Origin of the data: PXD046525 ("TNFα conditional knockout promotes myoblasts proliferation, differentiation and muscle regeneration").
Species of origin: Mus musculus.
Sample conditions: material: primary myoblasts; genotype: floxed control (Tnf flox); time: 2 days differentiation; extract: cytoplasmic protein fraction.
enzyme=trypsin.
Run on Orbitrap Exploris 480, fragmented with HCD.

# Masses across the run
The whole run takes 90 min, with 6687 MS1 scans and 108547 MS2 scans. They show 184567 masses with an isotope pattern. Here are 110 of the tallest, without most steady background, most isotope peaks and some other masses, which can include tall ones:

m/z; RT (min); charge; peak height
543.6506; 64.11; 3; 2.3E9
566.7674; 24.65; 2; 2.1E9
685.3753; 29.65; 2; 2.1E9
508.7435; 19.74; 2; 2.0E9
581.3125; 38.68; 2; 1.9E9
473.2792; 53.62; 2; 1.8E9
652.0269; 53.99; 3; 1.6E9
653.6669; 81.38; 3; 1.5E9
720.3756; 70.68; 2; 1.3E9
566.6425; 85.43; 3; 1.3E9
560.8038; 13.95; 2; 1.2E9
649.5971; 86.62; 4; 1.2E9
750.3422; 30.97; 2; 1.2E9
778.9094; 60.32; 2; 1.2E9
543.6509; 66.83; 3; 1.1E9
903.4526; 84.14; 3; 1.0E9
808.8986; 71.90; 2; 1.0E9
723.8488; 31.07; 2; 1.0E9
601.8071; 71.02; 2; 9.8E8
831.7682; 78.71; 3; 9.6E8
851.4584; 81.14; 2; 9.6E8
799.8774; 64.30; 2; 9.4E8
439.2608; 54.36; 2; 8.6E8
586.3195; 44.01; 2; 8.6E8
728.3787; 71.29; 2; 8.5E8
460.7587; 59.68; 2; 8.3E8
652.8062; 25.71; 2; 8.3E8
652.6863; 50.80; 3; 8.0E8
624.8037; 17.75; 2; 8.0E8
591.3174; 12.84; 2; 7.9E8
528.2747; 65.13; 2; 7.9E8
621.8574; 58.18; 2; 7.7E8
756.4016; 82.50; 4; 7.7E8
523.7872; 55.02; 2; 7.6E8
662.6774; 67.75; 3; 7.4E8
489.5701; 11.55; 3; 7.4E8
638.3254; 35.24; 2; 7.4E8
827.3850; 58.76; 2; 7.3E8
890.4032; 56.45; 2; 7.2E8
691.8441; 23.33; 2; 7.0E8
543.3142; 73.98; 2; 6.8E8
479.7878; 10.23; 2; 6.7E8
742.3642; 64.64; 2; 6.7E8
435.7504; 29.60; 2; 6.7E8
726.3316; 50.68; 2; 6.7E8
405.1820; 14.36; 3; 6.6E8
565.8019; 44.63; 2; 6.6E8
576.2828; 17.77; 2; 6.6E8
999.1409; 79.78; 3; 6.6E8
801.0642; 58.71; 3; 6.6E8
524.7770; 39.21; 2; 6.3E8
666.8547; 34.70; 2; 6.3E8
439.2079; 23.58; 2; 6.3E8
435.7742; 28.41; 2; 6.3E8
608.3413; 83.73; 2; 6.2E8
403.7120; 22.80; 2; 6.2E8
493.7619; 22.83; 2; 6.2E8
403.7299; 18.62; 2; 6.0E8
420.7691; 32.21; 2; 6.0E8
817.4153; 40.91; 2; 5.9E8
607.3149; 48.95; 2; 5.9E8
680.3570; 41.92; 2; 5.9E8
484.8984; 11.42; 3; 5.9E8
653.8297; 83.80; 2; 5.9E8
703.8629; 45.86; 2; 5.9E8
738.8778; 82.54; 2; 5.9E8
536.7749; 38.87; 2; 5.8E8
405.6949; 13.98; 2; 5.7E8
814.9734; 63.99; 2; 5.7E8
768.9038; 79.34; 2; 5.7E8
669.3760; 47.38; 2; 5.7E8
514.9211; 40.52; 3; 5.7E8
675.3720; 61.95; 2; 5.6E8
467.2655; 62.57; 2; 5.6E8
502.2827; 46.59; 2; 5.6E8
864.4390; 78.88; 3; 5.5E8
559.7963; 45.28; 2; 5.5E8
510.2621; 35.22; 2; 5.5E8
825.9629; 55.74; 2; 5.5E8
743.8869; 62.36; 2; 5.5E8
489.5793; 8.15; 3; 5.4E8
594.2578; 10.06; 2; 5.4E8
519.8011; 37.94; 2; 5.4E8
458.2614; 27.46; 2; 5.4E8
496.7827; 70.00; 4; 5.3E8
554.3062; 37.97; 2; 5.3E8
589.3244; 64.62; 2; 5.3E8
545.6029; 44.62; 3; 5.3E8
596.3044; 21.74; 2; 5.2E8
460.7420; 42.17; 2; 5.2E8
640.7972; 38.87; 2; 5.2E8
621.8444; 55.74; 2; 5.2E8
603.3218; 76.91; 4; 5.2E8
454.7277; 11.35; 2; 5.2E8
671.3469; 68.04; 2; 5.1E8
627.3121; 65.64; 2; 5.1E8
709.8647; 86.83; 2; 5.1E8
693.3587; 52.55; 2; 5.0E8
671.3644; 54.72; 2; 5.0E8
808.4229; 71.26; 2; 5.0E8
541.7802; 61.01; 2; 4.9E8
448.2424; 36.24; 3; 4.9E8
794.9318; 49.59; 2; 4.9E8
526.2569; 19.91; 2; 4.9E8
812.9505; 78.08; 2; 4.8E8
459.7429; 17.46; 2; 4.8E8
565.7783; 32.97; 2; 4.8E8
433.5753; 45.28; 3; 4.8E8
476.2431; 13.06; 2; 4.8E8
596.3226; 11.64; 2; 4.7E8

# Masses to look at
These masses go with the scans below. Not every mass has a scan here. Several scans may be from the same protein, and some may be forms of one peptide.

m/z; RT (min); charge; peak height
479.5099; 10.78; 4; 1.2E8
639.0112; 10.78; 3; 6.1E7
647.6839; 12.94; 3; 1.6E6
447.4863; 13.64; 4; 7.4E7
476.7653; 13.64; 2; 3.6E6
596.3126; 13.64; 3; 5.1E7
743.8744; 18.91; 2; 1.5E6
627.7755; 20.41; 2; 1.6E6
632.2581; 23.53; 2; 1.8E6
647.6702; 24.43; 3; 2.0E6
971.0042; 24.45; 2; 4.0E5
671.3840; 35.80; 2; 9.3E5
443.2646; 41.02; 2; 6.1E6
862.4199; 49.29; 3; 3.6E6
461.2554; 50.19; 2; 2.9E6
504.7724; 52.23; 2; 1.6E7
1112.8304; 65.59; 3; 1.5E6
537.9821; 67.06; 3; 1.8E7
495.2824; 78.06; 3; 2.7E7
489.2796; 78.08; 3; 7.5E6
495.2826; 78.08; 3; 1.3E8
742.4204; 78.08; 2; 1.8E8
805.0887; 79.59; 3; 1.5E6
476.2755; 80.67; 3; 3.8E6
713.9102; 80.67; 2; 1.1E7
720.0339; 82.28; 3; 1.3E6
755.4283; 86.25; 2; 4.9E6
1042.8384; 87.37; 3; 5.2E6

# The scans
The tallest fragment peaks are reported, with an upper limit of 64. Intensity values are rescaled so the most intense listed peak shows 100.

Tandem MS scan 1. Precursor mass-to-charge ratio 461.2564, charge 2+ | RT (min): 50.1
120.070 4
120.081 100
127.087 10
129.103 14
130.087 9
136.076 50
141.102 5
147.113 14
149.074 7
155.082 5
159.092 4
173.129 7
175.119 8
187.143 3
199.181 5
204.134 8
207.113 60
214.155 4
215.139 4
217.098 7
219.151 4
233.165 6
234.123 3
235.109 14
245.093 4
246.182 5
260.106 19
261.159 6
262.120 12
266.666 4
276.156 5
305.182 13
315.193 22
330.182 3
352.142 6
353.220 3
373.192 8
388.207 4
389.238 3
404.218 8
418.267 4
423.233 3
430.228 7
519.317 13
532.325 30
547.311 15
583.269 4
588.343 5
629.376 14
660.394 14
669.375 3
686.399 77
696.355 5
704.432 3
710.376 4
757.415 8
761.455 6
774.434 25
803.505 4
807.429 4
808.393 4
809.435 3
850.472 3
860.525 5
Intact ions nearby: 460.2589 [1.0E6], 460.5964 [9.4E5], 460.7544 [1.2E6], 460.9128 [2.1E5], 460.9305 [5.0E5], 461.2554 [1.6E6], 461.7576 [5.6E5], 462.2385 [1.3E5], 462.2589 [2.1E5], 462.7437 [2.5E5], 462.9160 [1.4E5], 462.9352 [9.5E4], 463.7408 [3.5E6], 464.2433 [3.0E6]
Fragment assignments:
147.113,y1
276.156,y2
389.238,y3
547.311,y5
660.394,y6
774.434,y7
262.120,b2
129.103,y1-H2O
130.087,y1-NH3
757.415,y7-NH3
245.093,b2-NH3
234.123,a2
120.081,immonium F
Peptide call: FNLSALEK
ID confidence: 99%
From: Acylamino-acid-releasing enzyme (Apeh, Q8R146)

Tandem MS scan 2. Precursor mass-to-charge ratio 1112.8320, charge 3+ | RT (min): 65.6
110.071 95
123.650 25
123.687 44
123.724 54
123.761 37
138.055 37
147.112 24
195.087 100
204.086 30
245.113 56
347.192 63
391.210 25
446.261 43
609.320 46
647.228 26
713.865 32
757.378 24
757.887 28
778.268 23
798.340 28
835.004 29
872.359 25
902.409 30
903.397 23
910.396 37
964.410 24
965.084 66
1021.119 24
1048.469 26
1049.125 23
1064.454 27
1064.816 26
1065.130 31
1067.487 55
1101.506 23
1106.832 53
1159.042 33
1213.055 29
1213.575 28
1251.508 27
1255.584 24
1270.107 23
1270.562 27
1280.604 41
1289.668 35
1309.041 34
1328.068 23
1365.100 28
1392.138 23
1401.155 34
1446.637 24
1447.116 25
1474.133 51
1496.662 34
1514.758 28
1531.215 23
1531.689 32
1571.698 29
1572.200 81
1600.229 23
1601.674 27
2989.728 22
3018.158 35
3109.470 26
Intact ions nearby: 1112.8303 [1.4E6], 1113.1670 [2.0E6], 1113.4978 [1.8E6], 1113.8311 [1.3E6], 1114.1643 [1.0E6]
Fragment assignments:
147.112,y1
347.192,y3
446.261,y4
609.320,y5
1289.668,y11
713.865,y12++
757.378,y13++
1571.698,y26++
195.087,b2
391.210,b4
798.340,b7
1251.508,b21++
1106.832,p-H2O+++
110.071,immonium H
1572.200,y26++ isotope
Peptide call: HGPVYEDDC[Carbamidomethyl]FGC[Carbamidomethyl]LSWSHSETHLLYVAEK
ID confidence: 90%
From: Acylamino-acid-releasing enzyme (Apeh, Q8R146)

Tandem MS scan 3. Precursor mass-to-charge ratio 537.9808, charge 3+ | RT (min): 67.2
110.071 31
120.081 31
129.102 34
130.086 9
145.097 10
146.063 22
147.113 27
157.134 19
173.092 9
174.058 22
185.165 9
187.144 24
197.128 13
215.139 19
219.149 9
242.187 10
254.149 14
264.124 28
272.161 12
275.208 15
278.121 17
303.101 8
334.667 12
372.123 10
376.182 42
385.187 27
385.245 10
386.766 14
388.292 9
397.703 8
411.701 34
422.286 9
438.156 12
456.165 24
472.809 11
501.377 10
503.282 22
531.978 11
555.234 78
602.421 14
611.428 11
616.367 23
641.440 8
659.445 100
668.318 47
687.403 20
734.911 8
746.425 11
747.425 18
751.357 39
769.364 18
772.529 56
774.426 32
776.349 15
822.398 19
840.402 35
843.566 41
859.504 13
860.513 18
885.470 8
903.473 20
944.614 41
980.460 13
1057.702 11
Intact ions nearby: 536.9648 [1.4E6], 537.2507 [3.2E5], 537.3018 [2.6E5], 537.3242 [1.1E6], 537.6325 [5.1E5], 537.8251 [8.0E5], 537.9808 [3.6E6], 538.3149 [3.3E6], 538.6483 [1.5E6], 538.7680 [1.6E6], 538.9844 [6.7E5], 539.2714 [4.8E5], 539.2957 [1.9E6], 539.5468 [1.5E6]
Fragment assignments:
147.113,y1
275.208,y2
388.292,y3
501.377,y4
602.421,y5
659.445,y6
772.529,y7
386.766,y7++
843.566,y8
422.286,y8++
944.614,y9
472.809,y9++
1057.702,y10
456.165,b4
555.234,b5
278.121,b5++
668.318,b6
334.667,b6++
769.364,b7
385.187,b7++
840.402,b8
129.102,y1-H2O
130.086,y1-NH3
641.440,y6-H2O
438.156,b4-H2O
751.357,b7-H2O
376.182,b7-H2O++
822.398,b8-H2O
411.701,b8-H2O++
531.978,p-H2O+++
145.097,int. TA-CO
173.092,int. TA
187.144,int. LT-CO
197.128,int. LT-H2O
215.139,int. LT
242.187,int. LK
254.149,int. LGT-H2O
272.161,int. LGT
385.245,int. VLTA
110.071,immonium H
Peptide call: HGC[Carbamidomethyl]TVLTALGTILKK
ID confidence: 99%
From: Myoglobin (Mb, P04247)

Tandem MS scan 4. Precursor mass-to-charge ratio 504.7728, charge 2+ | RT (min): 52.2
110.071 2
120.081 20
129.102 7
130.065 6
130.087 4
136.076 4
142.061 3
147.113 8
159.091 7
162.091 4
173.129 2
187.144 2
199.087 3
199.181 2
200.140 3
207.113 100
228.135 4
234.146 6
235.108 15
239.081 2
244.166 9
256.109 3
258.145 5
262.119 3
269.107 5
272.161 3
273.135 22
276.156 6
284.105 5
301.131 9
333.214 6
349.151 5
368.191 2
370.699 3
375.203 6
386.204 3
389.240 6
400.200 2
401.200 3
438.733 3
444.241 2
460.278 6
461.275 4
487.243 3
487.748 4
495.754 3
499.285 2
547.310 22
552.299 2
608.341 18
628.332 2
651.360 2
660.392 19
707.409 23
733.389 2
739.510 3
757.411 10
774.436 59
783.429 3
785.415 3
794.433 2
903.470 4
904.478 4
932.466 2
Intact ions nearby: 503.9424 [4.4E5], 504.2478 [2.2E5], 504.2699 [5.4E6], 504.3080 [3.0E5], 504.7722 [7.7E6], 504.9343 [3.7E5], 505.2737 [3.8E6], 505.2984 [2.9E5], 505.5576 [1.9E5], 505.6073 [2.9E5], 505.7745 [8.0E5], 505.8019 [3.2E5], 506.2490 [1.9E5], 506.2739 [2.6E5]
Against scan 1, this peptide measures about 87.03 Da heavier. Shared peaks include that scan's y1, y2, y3, y5, y6 and y7. Moved by the same mass: that scan's b2 to 349.151 (b3 here).
Fragment assignments:
147.113,y1
276.156,y2
389.240,y3
460.278,y4
547.310,y5
660.392,y6
774.436,y7
235.108,b2
349.151,b3
733.389,b7
129.102,y1-H2O
130.087,y1-NH3
258.145,y2-H2O
757.411,y7-NH3
904.478,y8-NH3
207.113,a2
200.140,int. NL-CO
228.135,int. NL
262.119,int. FN
272.161,int. LSA
375.203,int. FNL
386.204,int. NLSA
120.081,immonium F
Peptide call: SFNLSALEK
ID confidence: 99%
From: Acylamino-acid-releasing enzyme (Apeh, Q8R146)

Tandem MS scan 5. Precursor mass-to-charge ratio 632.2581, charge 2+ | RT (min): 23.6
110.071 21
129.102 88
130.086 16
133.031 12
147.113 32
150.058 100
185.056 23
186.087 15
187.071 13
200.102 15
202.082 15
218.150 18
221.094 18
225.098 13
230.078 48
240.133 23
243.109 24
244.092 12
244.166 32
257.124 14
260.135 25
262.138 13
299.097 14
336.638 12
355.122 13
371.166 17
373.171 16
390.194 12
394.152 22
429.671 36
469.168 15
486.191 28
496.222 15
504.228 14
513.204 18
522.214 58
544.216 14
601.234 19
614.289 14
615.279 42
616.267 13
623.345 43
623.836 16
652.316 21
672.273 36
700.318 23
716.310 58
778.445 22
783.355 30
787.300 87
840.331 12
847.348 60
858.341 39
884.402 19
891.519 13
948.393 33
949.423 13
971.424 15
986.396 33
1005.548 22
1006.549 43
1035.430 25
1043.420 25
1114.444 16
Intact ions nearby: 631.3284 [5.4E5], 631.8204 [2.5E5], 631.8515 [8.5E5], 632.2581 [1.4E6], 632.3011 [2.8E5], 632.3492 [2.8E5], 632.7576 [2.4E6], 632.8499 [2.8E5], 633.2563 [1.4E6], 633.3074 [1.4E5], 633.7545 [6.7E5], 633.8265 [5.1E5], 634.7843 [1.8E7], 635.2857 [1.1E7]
Fragment assignments:
150.058,y1
221.094,y2
225.098,b2
544.216,b5
601.234,b6
672.273,b7
336.638,b7++
787.300,b8
394.152,b8++
858.341,b9
429.671,b9++
986.396,b10
1043.420,b11
522.214,b11++
1114.444,b12
840.331,b9-H2O
513.204,b11-H2O++
244.092,int. GAD
257.124,int. AQG
110.071,immonium H
Peptide call: HSGDFGADAQGAM
ID confidence: 99%
From: Myoglobin (Mb, P04247)

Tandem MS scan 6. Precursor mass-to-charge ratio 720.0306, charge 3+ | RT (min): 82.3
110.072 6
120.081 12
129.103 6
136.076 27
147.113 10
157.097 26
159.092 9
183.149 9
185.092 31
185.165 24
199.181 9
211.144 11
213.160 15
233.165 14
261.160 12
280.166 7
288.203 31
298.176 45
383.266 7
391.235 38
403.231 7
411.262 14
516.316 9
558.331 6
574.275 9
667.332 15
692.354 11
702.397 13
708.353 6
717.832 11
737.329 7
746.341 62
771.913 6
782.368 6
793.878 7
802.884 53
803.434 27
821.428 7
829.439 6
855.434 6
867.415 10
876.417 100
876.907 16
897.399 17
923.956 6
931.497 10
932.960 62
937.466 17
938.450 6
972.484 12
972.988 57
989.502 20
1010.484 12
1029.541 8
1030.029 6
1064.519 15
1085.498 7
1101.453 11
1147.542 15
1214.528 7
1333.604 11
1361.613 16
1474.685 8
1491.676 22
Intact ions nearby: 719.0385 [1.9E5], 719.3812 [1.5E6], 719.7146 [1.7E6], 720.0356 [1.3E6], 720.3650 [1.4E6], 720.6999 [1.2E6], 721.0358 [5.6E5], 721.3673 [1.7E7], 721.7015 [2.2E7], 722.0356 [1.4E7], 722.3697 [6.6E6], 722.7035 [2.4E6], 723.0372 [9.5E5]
Fragment assignments:
288.203,y2
403.231,y3
516.316,y4
702.397,y5
803.434,y6
931.497,y7
708.353,b6
821.428,b7
1064.519,b9
110.072,immonium H
136.076,immonium Y
159.092,immonium W
Peptide call: SLSHPWLQDYQTWLDLR
ID confidence: 99%
From: Serine/threonine-protein kinase D3 (Prkd3, Q8K1Y2)

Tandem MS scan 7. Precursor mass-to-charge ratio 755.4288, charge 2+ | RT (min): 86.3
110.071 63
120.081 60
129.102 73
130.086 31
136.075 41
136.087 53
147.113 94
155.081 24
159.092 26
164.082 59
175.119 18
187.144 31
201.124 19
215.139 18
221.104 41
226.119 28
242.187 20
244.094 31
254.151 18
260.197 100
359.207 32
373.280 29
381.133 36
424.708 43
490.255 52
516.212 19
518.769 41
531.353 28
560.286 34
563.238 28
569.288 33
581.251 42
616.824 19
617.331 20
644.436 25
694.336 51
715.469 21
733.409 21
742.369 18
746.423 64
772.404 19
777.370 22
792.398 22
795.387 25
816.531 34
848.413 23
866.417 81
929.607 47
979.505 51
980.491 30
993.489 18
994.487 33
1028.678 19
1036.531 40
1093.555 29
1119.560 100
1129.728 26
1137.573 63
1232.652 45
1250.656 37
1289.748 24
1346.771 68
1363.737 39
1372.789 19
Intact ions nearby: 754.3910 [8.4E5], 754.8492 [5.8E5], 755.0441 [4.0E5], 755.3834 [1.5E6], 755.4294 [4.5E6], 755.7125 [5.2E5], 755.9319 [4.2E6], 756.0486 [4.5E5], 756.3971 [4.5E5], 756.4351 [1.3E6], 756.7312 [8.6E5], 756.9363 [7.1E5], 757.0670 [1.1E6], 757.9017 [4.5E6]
Fragment assignments:
147.113,y1
260.197,y2
373.280,y3
531.353,y5
644.436,y6
715.469,y7
816.531,y8
929.607,y9
1028.678,y10
1129.728,y11
1289.748,y12
1346.771,y13
164.082,b1
221.104,b2
381.133,b3
581.251,b5
694.336,b6
795.387,b7
866.417,b8
979.505,b9
490.255,b9++
1036.531,b10
518.769,b10++
1137.573,b11
569.288,b11++
1250.656,b12
1363.737,b13
129.102,y1-H2O
130.086,y1-NH3
242.187,y2-H2O
563.238,b5-H2O
777.370,b7-H2O
848.413,b8-H2O
424.708,b8-H2O++
1119.560,b11-H2O
560.286,b11-H2O++
1232.652,b12-H2O
616.824,b12-H2O++
136.087,a1
746.423,p-H2O++
187.144,int. LT-CO
201.124,int. TV
215.139,int. LT
110.071,immonium H
617.331,b12-H2O++ isotope
Peptide call: [Delta:H(2)C(2)]-HGC[Carbamidomethyl]TVLTALGTILK
ID confidence: 90%
From: Myoglobin (Mb, P04247)

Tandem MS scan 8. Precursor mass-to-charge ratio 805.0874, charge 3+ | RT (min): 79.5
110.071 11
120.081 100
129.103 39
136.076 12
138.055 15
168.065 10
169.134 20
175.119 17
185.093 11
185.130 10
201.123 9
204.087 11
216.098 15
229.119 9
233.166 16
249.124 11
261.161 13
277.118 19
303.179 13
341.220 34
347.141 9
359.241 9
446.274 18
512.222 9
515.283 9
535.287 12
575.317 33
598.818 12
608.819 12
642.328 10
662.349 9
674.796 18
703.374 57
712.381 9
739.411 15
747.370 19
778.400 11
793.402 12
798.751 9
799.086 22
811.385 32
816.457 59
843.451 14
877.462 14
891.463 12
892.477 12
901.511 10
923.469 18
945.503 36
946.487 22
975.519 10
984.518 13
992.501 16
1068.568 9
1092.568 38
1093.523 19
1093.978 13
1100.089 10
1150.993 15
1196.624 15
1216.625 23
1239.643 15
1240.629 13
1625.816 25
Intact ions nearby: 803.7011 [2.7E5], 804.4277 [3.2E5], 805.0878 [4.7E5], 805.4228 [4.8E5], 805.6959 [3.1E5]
Fragment assignments:
175.119,y1
359.241,y3
446.274,y4
575.317,y5
703.374,y6
816.457,y7
945.503,y8
1092.568,y9
1239.643,y10
1625.816,y14
877.462,y15++
984.518,y17++
216.098,b2
347.141,b3
975.519,y17-H2O++
642.328,b6-H2O
799.086,p-H2O+++
185.093,int. PS
185.130,int. IA
201.123,int. VT
249.124,int. TF
277.118,int. FE
120.081,immonium F
Peptide call: QSMVTLKPSTTFFELQESIAR
ID confidence: 99%
From: Deubiquitinating protein VCPIP1 (Vcpip1, Q8CDG3)

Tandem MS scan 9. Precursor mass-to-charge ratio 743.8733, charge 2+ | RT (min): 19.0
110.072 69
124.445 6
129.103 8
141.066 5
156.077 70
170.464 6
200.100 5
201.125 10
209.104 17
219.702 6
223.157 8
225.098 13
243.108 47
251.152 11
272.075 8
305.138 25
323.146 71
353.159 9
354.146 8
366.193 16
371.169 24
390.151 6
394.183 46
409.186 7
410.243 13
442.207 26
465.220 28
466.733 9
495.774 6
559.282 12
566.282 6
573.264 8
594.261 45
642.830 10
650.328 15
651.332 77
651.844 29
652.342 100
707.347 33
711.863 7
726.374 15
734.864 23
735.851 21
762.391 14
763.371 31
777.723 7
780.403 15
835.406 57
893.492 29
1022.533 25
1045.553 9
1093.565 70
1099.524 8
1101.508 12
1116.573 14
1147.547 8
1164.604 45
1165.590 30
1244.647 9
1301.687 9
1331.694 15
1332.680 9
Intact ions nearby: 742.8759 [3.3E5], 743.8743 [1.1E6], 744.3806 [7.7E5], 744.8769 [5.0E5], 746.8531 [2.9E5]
Fragment assignments:
156.077,y1
243.108,y2
371.169,y3
442.207,y4
652.342,y6
780.403,y7
893.492,y8
1022.533,y9
1093.565,y10
1164.604,y11
651.332,y12++
323.146,b3
394.183,b4
465.220,b5
594.261,b6
707.347,b7
835.406,b8
466.733,b9++
1045.553,b10
1116.573,b11
1244.647,b12
225.098,y2-H2O
353.159,y3-H2O
354.146,y3-NH3
762.391,y7-H2O
763.371,y7-NH3
642.830,y12-NH3++
305.138,b3-H2O
734.864,p-H2O++
209.104,int. HA
409.186,int. HAAE
410.243,int. QPLA
110.072,immonium H
Peptide call: GQHAAEIQPLAQSH
ID confidence: 99%
From: Myoglobin (Mb, P04247)

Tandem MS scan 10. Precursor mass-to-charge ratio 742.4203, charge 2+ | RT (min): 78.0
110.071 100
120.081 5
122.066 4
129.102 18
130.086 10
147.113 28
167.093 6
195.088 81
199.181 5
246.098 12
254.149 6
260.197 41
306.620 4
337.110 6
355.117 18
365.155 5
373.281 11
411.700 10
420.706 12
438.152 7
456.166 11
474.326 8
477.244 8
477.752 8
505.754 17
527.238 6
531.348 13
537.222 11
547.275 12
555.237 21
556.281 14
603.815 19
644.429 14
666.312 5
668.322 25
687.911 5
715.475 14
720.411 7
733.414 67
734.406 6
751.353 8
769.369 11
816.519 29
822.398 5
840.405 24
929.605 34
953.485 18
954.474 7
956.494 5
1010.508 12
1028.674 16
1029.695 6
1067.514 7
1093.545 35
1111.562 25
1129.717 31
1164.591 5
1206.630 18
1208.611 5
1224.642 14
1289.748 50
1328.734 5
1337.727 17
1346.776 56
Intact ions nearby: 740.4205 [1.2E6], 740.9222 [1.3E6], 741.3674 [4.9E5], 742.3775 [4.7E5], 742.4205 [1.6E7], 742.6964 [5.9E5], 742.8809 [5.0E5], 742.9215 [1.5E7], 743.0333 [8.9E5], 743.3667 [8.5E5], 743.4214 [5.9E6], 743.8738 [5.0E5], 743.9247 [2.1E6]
Against scan 7, this peptide measures about 26.02 Da lighter. Shared peaks include scan 7's y6, y7, y8, y9, y10, y11, y12 and y13. Shifted by that mass: that scan's b2 to 195.088, b3 to 355.117, b5 to 555.237, b6 to 668.322, b7 to 769.369.
Fragment assignments:
147.113,y1
260.197,y2
373.281,y3
474.326,y4
531.348,y5
644.429,y6
715.475,y7
816.519,y8
929.605,y9
1028.674,y10
1129.717,y11
1289.748,y12
1346.776,y13
195.088,b2
355.117,b3
456.166,b4
555.237,b5
668.322,b6
769.369,b7
840.405,b8
420.706,b8++
953.485,b9
477.244,b9++
1010.508,b10
505.754,b10++
1111.562,b11
556.281,b11++
1224.642,b12
1337.727,b13
129.102,y1-H2O
130.086,y1-NH3
337.110,b3-H2O
438.152,b4-H2O
537.222,b5-H2O
751.353,b7-H2O
822.398,b8-H2O
411.700,b8-H2O++
1093.545,b11-H2O
547.275,b11-H2O++
1206.630,b12-H2O
603.815,b12-H2O++
167.093,a2
527.238,a5
733.414,p-H2O++
110.071,immonium H
Peptide call: HGC[Carbamidomethyl]TVLTALGTILK
ID confidence: 99%
From: Myoglobin (Mb, P04247)

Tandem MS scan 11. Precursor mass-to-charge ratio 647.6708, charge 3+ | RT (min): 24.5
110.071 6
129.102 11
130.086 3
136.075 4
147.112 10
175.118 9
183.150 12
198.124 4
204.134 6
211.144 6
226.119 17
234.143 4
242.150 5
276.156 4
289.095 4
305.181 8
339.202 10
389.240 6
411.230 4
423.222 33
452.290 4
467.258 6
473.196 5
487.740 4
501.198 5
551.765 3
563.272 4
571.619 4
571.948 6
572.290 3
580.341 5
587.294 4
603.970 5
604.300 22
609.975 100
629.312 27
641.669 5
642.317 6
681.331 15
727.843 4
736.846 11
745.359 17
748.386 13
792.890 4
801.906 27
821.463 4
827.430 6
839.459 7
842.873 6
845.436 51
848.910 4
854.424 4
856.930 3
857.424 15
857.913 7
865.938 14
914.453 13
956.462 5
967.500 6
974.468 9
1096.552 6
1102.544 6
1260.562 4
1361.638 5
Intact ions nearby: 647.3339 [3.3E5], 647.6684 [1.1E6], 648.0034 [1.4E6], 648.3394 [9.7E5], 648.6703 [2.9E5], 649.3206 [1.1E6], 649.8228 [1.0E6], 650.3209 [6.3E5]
Fragment assignments:
147.112,y1
204.134,y2
305.181,y3
563.272,y5
748.386,y7
845.436,y8
423.222,y8++
974.468,y9
487.740,y9++
1102.544,y10
551.765,y10++
587.294,y11++
1361.638,y13
681.331,y13++
745.359,y14++
801.906,y15++
865.938,y16++
914.453,y17++
609.975,y17+++
211.144,b2
339.202,b3
452.290,b4
580.341,b5
839.459,b8
1096.552,b10
129.102,y1-H2O
130.086,y1-NH3
827.430,y8-H2O
956.462,y9-H2O
736.846,y14-NH3++
792.890,y15-H2O++
856.930,y16-H2O++
857.424,y16-NH3++
821.463,b8-H2O
183.150,a2
641.669,p-H2O+++
198.124,int. PQ-CO
226.119,int. PQ
242.150,int. QL
467.258,int. PQLQ
Peptide call: LPQLQTSAQEPGKEETGK
ID confidence: 99%
From: MyoD family inhibitor domain-containing protein (Mdfic, Q8BX65)

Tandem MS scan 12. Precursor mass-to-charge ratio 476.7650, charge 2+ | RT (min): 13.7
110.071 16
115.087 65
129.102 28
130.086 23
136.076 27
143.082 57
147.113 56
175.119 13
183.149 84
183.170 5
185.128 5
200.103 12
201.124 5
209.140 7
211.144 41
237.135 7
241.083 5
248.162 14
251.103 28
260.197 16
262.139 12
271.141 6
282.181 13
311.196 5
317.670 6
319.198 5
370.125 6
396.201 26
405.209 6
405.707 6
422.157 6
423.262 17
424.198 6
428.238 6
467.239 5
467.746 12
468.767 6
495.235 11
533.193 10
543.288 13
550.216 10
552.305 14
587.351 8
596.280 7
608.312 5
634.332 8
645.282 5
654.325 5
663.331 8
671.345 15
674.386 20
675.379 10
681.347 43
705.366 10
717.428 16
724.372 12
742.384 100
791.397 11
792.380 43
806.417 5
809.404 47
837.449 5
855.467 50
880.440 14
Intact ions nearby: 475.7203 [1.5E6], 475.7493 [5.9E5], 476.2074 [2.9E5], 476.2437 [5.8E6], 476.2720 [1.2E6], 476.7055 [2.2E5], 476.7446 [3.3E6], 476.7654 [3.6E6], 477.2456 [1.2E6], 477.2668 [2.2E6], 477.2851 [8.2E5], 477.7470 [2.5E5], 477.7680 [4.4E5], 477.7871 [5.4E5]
Fragment assignments:
147.113,y1
248.162,y2
319.198,y3
543.288,y5
671.345,y6
742.384,y7
855.467,y8
428.238,y8++
211.144,b2
282.181,b3
634.332,b6
317.670,b6++
705.366,b7
806.417,b8
129.102,y1-H2O
130.086,y1-NH3
654.325,y6-NH3
724.372,y7-H2O
183.149,a2
185.128,int. LA
200.103,int. AQ
110.071,immonium H
Peptide call: PLAQSHATK
ID confidence: 99%
From: Myoglobin (Mb, P04247)

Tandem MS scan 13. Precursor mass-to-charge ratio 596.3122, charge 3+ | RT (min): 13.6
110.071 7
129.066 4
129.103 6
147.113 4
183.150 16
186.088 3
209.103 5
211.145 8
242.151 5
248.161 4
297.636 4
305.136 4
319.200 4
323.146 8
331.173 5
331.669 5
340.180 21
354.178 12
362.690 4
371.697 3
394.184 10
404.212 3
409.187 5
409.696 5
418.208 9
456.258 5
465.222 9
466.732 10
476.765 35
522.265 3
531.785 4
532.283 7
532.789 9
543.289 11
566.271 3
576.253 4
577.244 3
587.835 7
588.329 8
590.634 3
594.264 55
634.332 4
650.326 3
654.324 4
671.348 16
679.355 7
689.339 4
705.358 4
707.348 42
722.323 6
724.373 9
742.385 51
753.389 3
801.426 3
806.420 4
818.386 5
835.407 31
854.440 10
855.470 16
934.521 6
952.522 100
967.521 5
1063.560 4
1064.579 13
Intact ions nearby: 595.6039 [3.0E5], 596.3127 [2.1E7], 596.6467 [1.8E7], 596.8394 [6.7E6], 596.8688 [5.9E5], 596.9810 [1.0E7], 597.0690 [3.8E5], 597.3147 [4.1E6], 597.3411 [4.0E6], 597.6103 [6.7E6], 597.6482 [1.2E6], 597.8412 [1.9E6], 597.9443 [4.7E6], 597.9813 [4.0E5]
Against scan 9, the neutral mass is about 300.18 Da heavier. The peaks in common include scan 9's b3, b4, b5, b6, b7, b8 and b9++. Moved by the same mass: that scan's y1 to 456.258 (y4 here), y2 to 543.289 (y5 here), y3 to 671.348 (y6 here), y4 to 742.385 (y7 here), y6 to 952.522 (y9 here).
Fragment assignments:
147.113,y1
248.161,y2
319.200,y3
456.258,y4
543.289,y5
671.348,y6
742.385,y7
371.697,y7++
855.470,y8
952.522,y9
476.765,y9++
801.426,y15++
186.088,b2
323.146,b3
394.184,b4
465.222,b5
594.264,b6
297.636,b6++
707.348,b7
354.178,b7++
835.407,b8
418.208,b8++
466.732,b9++
129.103,y1-H2O
654.324,y6-NH3
724.373,y7-H2O
362.690,y7-H2O++
934.521,y9-H2O
1063.560,y10-NH3
531.785,y10-H2O++
532.283,y10-NH3++
588.329,y11-H2O++
305.136,b3-H2O
576.253,b6-H2O
577.244,b6-NH3
689.339,b7-H2O
818.386,b8-NH3
409.696,b8-NH3++
566.271,a6
679.355,a7
590.634,p-NH3+++
183.150,int. PL-CO
209.103,int. HA
211.145,int. PL
242.151,int. IQ
634.332,int. PLAQSH
110.071,immonium H
Peptide call: GQHAAEIQPLAQSHATK
ID confidence: 99%
From: Myoglobin (Mb, P04247)

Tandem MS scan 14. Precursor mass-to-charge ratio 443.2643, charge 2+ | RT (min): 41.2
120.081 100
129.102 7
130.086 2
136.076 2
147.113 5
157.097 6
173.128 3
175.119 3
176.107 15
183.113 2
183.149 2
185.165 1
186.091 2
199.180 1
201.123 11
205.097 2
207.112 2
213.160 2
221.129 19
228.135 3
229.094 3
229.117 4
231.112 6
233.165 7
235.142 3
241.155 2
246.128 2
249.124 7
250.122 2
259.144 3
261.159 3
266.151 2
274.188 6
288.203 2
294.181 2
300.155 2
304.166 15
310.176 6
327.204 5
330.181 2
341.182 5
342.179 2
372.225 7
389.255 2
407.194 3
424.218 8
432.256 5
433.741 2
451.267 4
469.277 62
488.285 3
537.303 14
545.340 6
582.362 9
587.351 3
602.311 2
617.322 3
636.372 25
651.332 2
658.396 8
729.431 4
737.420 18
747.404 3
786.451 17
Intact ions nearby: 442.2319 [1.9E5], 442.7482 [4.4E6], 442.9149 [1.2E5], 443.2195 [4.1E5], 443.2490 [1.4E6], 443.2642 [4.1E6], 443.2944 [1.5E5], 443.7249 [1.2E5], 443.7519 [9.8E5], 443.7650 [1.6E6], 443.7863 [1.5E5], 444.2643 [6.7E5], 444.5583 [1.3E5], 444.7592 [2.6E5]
Fragment assignments:
147.113,y1
372.225,y4
469.277,y5
235.142,y5++
582.362,y6
729.431,y7
786.451,y8
157.097,b2
304.166,b3
130.086,y1-NH3
129.102,a2
205.097,int. GF
233.165,int. FL-CO
261.159,int. FL
266.151,int. PPA
120.081,immonium F
Peptide call: VGFLPPAGK
ID confidence: 99%
From: Acylamino-acid-releasing enzyme (Apeh, Q8R146)
Probable co-eluting peptide: FTVLNYK [z=2] - b2 249.124, y2 310.176, y3 424.218, y4 537.303, y5 636.372, y6 737.420

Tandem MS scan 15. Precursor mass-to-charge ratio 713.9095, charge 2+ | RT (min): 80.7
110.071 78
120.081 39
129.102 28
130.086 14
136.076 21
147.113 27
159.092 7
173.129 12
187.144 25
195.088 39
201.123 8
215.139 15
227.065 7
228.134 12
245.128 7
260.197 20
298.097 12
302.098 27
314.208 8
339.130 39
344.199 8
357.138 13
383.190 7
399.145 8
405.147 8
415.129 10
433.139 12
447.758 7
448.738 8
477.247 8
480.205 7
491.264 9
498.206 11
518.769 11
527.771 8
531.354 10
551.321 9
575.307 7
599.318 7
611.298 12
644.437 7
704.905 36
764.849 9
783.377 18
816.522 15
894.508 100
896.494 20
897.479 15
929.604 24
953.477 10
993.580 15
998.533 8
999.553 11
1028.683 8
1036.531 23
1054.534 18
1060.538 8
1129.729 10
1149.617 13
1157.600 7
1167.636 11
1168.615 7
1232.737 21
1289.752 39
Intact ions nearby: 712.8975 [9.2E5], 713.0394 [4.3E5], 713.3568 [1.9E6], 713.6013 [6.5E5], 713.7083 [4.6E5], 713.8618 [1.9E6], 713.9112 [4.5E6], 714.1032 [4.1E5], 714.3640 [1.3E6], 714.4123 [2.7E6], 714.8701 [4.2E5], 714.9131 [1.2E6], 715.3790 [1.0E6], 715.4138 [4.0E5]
Relative to scan 10, this peptide measures about 57.02 Da lighter. The peaks in common include that scan's y1, y2, y5, y6, y8, y9, y10 and y11. Shifted by that mass: that scan's b3 to 298.097, b4 to 399.145, b5 to 498.206, b6 to 611.298, b8 to 783.377.
Fragment assignments:
147.113,y1
260.197,y2
531.354,y5
644.437,y6
816.522,y8
929.604,y9
1028.683,y10
1129.729,y11
1232.737,y12
1289.752,y13
195.088,b2
298.097,b3
399.145,b4
498.206,b5
611.298,b6
783.377,b8
448.738,b9++
953.477,b10
477.247,b10++
1054.534,b11
527.771,b11++
1167.636,b12
129.102,y1-H2O
130.086,y1-NH3
480.205,b5-H2O
383.190,b8-H2O++
1036.531,b11-H2O
518.769,b11-H2O++
1149.617,b12-H2O
575.307,b12-H2O++
704.905,p-H2O++
173.129,int. TV-CO
187.144,int. LT-CO
201.123,int. TV
215.139,int. LT
314.208,int. TVL
110.071,immonium H
Peptide call: HGCTVLTALGTILK
ID confidence: 99%
From: Myoglobin (Mb, P04247)

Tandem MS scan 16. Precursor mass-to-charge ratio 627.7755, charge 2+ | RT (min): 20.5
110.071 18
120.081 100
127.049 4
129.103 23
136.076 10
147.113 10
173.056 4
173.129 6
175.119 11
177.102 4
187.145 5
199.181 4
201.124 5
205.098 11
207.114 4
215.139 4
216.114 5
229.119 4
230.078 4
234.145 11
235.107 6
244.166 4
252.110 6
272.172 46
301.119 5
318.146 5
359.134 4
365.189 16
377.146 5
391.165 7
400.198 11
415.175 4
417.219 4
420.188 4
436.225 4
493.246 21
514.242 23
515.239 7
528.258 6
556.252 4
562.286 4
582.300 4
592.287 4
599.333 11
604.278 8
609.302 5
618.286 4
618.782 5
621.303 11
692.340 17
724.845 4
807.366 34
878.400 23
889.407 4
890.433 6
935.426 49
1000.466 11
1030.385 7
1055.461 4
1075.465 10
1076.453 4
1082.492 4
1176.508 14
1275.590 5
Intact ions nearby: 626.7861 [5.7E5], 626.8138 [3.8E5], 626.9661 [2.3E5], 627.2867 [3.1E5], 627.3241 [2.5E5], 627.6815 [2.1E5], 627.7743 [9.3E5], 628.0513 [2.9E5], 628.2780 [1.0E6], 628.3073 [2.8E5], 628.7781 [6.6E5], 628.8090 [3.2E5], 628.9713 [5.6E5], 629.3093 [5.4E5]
Fragment assignments:
147.113,y1
234.145,y2
365.189,y3
436.225,y4
493.246,y5
621.303,y6
692.340,y7
807.366,y8
878.400,y9
935.426,y10
1082.492,y11
173.056,b2
377.146,b4
129.103,y1-H2O
604.278,y6-NH3
359.134,b4-H2O
177.102,int. FG-CO
205.098,int. FG
120.081,immonium F
Peptide call: GDFGADAQGAMSK
ID confidence: 99%
From: Myoglobin (Mb, P04247)

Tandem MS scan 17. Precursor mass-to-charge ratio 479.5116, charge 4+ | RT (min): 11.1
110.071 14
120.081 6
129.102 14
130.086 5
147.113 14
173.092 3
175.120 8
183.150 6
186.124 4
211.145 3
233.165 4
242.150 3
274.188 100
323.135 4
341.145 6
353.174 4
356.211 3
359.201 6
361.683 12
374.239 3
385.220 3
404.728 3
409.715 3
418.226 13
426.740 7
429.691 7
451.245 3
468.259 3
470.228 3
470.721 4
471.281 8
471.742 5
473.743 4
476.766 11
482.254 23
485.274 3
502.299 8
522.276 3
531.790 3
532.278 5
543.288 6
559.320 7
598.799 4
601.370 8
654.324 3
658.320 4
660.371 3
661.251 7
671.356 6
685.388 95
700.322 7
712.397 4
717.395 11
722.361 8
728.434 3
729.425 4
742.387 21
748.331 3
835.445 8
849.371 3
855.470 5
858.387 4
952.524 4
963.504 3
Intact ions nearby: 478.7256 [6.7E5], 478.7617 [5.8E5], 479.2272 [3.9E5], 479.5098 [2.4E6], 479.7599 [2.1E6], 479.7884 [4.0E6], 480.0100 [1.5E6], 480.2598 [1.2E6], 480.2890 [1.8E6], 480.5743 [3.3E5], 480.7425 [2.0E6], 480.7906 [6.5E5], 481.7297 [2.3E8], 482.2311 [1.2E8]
Compared with scan 13, the neutral mass is about 128.10 Da heavier. Shared peaks include scan 13's y1, y5, y6, y7, y8, y9 and y9++. Moved by the same mass, divided by the ion's charge: scan 13's b3 to 451.245 (b4 here), b4 to 522.276 (b5 here), b6 to 722.361 (b7 here), b6++ to 361.683 (b7++ here), b7 to 835.445 (b8 here).
Fragment assignments:
147.113,y1
543.288,y5
671.356,y6
742.387,y7
855.470,y8
952.524,y9
476.766,y9++
186.124,b2
451.245,b4
522.276,b5
722.361,b7
361.683,b7++
835.445,b8
418.226,b8++
963.504,b9
482.254,b9++
129.102,y1-H2O
130.086,y1-NH3
654.324,y6-NH3
468.259,y9-NH3++
531.790,y10-H2O++
532.278,y10-NH3++
353.174,b7-NH3++
409.715,b8-NH3++
473.743,b9-NH3++
110.071,immonium H
Peptide call: KGQHAAEIQPLAQSHATK
ID confidence: 99%
From: Myoglobin (Mb, P04247)

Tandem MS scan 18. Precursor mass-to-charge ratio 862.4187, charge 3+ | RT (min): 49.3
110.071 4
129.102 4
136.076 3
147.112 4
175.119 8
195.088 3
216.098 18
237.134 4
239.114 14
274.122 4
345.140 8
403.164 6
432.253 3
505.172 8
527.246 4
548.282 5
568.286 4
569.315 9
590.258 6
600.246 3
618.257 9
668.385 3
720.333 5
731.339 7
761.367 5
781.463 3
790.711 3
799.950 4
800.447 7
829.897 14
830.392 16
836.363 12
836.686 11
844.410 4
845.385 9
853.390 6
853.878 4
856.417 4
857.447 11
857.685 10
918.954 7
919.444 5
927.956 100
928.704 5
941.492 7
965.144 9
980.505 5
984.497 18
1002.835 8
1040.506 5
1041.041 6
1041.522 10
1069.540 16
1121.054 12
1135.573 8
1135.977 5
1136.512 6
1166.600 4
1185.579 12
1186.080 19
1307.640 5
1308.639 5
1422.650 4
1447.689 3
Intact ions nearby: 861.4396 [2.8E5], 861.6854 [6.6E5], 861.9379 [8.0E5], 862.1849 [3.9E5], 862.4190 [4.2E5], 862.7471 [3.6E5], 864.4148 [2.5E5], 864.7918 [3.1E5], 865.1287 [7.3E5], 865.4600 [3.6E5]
Fragment assignments:
175.119,y1
432.253,y4
569.315,y5
668.385,y6
781.463,y7
941.492,y8
1135.573,y10
568.286,y10++
1307.640,y12
1422.650,y13
761.367,y14++
829.897,y15++
927.956,y17++
984.497,y18++
1041.041,y19++
1121.054,y20++
1185.579,y21++
216.098,b2
345.140,b3
505.172,b4
618.257,b5
731.339,b6
918.954,y17-H2O++
919.444,y17-NH3++
600.246,b5-H2O
590.258,a5
856.417,p-H2O+++
195.088,int. GH
237.134,int. VH
274.122,int. C[Carbamidomethyl]L
403.164,int. EC[Carbamidomethyl]L
548.282,int. PVHVD
110.071,immonium H
830.392,y15++ isotope
1186.080,y21++ isotope
1308.639,y12 isotope
Peptide call: SQEC[Carbamidomethyl]LIPVHVDGDGHC[Carbamidomethyl]LVHAVSR
ID confidence: 99%
From: Deubiquitinating protein VCPIP1 (Vcpip1, Q8CDG3)

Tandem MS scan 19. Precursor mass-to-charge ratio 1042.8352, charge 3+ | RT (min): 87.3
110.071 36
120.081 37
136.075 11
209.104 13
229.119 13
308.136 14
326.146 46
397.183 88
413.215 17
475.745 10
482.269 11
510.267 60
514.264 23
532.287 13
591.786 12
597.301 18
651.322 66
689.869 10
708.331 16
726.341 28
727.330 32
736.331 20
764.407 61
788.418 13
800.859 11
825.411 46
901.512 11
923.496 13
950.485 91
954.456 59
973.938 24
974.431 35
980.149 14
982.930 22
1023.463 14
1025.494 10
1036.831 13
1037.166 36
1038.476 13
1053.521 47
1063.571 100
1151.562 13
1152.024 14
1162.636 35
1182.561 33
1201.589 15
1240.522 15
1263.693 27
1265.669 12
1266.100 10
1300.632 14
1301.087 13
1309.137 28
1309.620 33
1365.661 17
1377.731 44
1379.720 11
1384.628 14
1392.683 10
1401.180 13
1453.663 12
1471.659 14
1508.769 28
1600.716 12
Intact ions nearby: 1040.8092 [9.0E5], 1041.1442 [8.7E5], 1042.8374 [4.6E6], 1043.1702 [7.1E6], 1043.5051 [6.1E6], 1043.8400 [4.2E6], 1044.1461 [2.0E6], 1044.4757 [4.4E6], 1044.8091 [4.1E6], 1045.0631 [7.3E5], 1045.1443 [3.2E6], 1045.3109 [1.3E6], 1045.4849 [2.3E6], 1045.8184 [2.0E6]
Fragment assignments:
413.215,y4
514.264,y5
651.322,y6
764.407,y7
950.485,y8
475.745,y8++
1063.571,y9
532.287,y9++
1162.636,y10
1263.693,y11
1377.731,y12
1508.769,y13
1365.661,y24++
1401.180,y25++
326.146,b3
397.183,b4
510.267,b5
597.301,b6
726.341,b7
825.411,b8
954.456,b9
1053.521,b10
1182.561,b11
591.786,b11++
1384.628,b13
1471.659,b14
736.331,b14++
982.930,b18++
308.136,b3-H2O
708.331,b7-H2O
727.330,b14-H2O++
1600.716,b15-H2O
800.859,b15-H2O++
1023.463,b19-H2O++
1036.831,p-H2O+++
1037.166,p-NH3+++
209.104,int. HA
229.119,int. EV
110.071,immonium H
120.081,immonium F
Peptide call: STHALSEVEVESDSFMNTVLWLHTHLGS
ID confidence: 99%
From: Acylamino-acid-releasing enzyme (Apeh, Q8R146)

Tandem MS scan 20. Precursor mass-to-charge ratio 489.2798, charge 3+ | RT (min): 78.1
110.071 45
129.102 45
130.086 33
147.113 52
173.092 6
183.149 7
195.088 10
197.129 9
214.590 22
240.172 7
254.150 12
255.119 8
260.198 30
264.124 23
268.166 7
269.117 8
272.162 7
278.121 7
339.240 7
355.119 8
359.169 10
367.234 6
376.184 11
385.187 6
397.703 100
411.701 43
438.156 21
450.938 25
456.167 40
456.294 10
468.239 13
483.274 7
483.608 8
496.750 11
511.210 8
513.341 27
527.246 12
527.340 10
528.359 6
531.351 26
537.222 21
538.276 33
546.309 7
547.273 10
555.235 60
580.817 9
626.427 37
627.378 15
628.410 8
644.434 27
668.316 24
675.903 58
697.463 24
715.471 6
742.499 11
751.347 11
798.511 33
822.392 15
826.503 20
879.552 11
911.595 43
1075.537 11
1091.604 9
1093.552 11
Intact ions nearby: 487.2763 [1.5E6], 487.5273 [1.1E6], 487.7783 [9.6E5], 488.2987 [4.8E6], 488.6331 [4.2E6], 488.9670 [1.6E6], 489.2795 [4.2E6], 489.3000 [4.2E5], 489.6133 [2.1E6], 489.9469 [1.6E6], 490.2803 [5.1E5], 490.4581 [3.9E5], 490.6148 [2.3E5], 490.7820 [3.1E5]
Relative to scan 10, this peptide measures about 18.01 Da lighter. Shared peaks include scan 10's b4, b5, b6, y1, y2, y5, y6 and y7. Shifted by that mass, divided by the ion's charge: that scan's b7 to 751.347, b8 to 822.392, b8++ to 411.701, b9++ to 468.239, b10++ to 496.750.
Fragment assignments:
147.113,y1
260.198,y2
531.351,y5
644.434,y6
715.471,y7
798.511,y8
911.595,y9
456.294,y9++
195.088,b2
355.119,b3
456.167,b4
555.235,b5
278.121,b5++
668.316,b6
751.347,b7
376.184,b7++
822.392,b8
411.701,b8++
468.239,b9++
496.750,b10++
1093.552,b11
547.273,b11++
129.102,y1-H2O
130.086,y1-NH3
513.341,y5-H2O
626.427,y6-H2O
697.463,y7-H2O
627.378,y12-H2O++
438.156,b4-H2O
537.222,b5-H2O
269.117,b5-H2O++
1075.537,b11-H2O
538.276,b11-H2O++
483.274,p-H2O+++
483.608,p-NH3+++
197.129,int. LT[Dehydrated]
254.150,int. LGT-H2O
268.166,int. LT[Dehydrated]A
272.162,int. LGT
367.234,int. VLT[Dehydrated]A
110.071,immonium H
Peptide call: HGC[Carbamidomethyl]TVLT[Dehydrated]ALGTILK
ID confidence: 85%
From: Myoglobin (Mb, P04247)

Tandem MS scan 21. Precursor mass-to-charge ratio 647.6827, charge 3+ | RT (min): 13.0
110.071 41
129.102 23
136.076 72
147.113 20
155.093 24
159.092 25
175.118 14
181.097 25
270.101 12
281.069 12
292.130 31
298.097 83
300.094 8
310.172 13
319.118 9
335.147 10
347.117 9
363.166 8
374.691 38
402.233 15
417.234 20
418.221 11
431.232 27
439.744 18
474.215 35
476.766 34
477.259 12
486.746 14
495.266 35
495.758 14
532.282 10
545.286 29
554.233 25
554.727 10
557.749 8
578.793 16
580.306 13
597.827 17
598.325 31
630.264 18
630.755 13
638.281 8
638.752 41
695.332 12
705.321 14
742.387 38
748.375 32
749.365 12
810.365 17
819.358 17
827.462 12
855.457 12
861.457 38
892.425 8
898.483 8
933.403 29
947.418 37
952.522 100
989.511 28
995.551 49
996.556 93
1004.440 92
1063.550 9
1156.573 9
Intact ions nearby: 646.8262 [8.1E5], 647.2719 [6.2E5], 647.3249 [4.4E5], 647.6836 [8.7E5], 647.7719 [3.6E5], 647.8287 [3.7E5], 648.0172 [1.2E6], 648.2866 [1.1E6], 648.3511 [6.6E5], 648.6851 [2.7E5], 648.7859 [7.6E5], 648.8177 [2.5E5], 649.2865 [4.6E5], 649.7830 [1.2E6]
Fragment assignments: -
Peptide call: no peptide assigned

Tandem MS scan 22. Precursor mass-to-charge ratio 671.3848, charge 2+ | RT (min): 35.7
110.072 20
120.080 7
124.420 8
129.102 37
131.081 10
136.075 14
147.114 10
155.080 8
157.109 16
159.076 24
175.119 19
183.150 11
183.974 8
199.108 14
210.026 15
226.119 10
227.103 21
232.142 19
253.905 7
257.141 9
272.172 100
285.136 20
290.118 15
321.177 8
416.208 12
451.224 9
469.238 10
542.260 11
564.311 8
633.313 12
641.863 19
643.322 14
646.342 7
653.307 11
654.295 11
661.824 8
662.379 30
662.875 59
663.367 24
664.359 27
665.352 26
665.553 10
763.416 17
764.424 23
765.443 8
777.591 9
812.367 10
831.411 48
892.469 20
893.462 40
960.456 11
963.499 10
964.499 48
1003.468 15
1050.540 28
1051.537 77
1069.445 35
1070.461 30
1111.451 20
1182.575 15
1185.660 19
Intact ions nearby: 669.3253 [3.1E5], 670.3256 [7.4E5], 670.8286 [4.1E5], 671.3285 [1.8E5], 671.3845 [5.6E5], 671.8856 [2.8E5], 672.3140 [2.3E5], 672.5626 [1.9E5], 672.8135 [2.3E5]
Fragment assignments: -
Peptide call: unknown

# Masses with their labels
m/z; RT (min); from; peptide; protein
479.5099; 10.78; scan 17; KGQHAAEIQPLAQSHATK; Mb
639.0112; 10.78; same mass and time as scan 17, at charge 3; KGQHAAEIQPLAQSHATK; Mb
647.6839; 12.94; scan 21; no label; -
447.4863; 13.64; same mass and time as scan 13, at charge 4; GQHAAEIQPLAQSHATK; Mb
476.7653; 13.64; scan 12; PLAQSHATK; Mb
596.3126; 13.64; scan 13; GQHAAEIQPLAQSHATK; Mb
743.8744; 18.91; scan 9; GQHAAEIQPLAQSH; Mb
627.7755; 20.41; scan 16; GDFGADAQGAMSK; Mb
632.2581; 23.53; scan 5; HSGDFGADAQGAM; Mb
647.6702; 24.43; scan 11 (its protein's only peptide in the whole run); LPQLQTSAQEPGKEETGK; Mdfic (rests on one peptide)
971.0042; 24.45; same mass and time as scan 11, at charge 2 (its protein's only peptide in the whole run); LPQLQTSAQEPGKEETGK; Mdfic (rests on one peptide)
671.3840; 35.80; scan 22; no label; -
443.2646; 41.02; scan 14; VGFLPPAGK; Apeh
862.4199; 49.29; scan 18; SQEC[Carbamidomethyl]LIPVHVDGDGHC[Carbamidomethyl]LVHAVSR; Vcpip1
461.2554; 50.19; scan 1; FNLSALEK; Apeh
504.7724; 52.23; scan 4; SFNLSALEK; Apeh
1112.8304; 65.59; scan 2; HGPVYEDDC[Carbamidomethyl]FGC[Carbamidomethyl]LSWSHSETHLLYVAEK; Apeh
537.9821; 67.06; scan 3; HGC[Carbamidomethyl]TVLTALGTILKK; Mb
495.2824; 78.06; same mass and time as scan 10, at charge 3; HGC[Carbamidomethyl]TVLTALGTILK; Mb
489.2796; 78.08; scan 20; HGC[Carbamidomethyl]TVLT[Dehydrated]ALGTILK; Mb
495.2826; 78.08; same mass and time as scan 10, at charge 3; HGC[Carbamidomethyl]TVLTALGTILK; Mb
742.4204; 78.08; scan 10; HGC[Carbamidomethyl]TVLTALGTILK; Mb
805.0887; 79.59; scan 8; QSMVTLKPSTTFFELQESIAR; Vcpip1
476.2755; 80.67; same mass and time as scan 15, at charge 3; HGCTVLTALGTILK; Mb
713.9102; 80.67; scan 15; HGCTVLTALGTILK; Mb
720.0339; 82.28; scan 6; SLSHPWLQDYQTWLDLR; Prkd3
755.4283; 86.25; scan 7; [Delta:H(2)C(2)]-HGC[Carbamidomethyl]TVLTALGTILK; Mb
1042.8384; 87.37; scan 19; STHALSEVEVESDSFMNTVLWLHTHLGS; Apeh

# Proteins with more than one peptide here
- Scans 1, 2, 4, 14 and 19: 5 peptides of Acylamino-acid-releasing enzyme (Apeh, Q8R146). These scans cover residues 132-168, 435-443 and 705-732 of its 732 residues.
- Scans 3, 5, 7, 9, 10, 12, 13, 15, 16, 17 and 20: 8 peptides of Myoglobin (Mb, P04247). These scans cover residues 65-97 and 120-134 of its 154 residues.
- Scans 8 and 18: 2 peptides of Deubiquitinating protein VCPIP1 (Vcpip1, Q8CDG3). These scans cover residues 203-225 and 785-805 of its 1220 residues.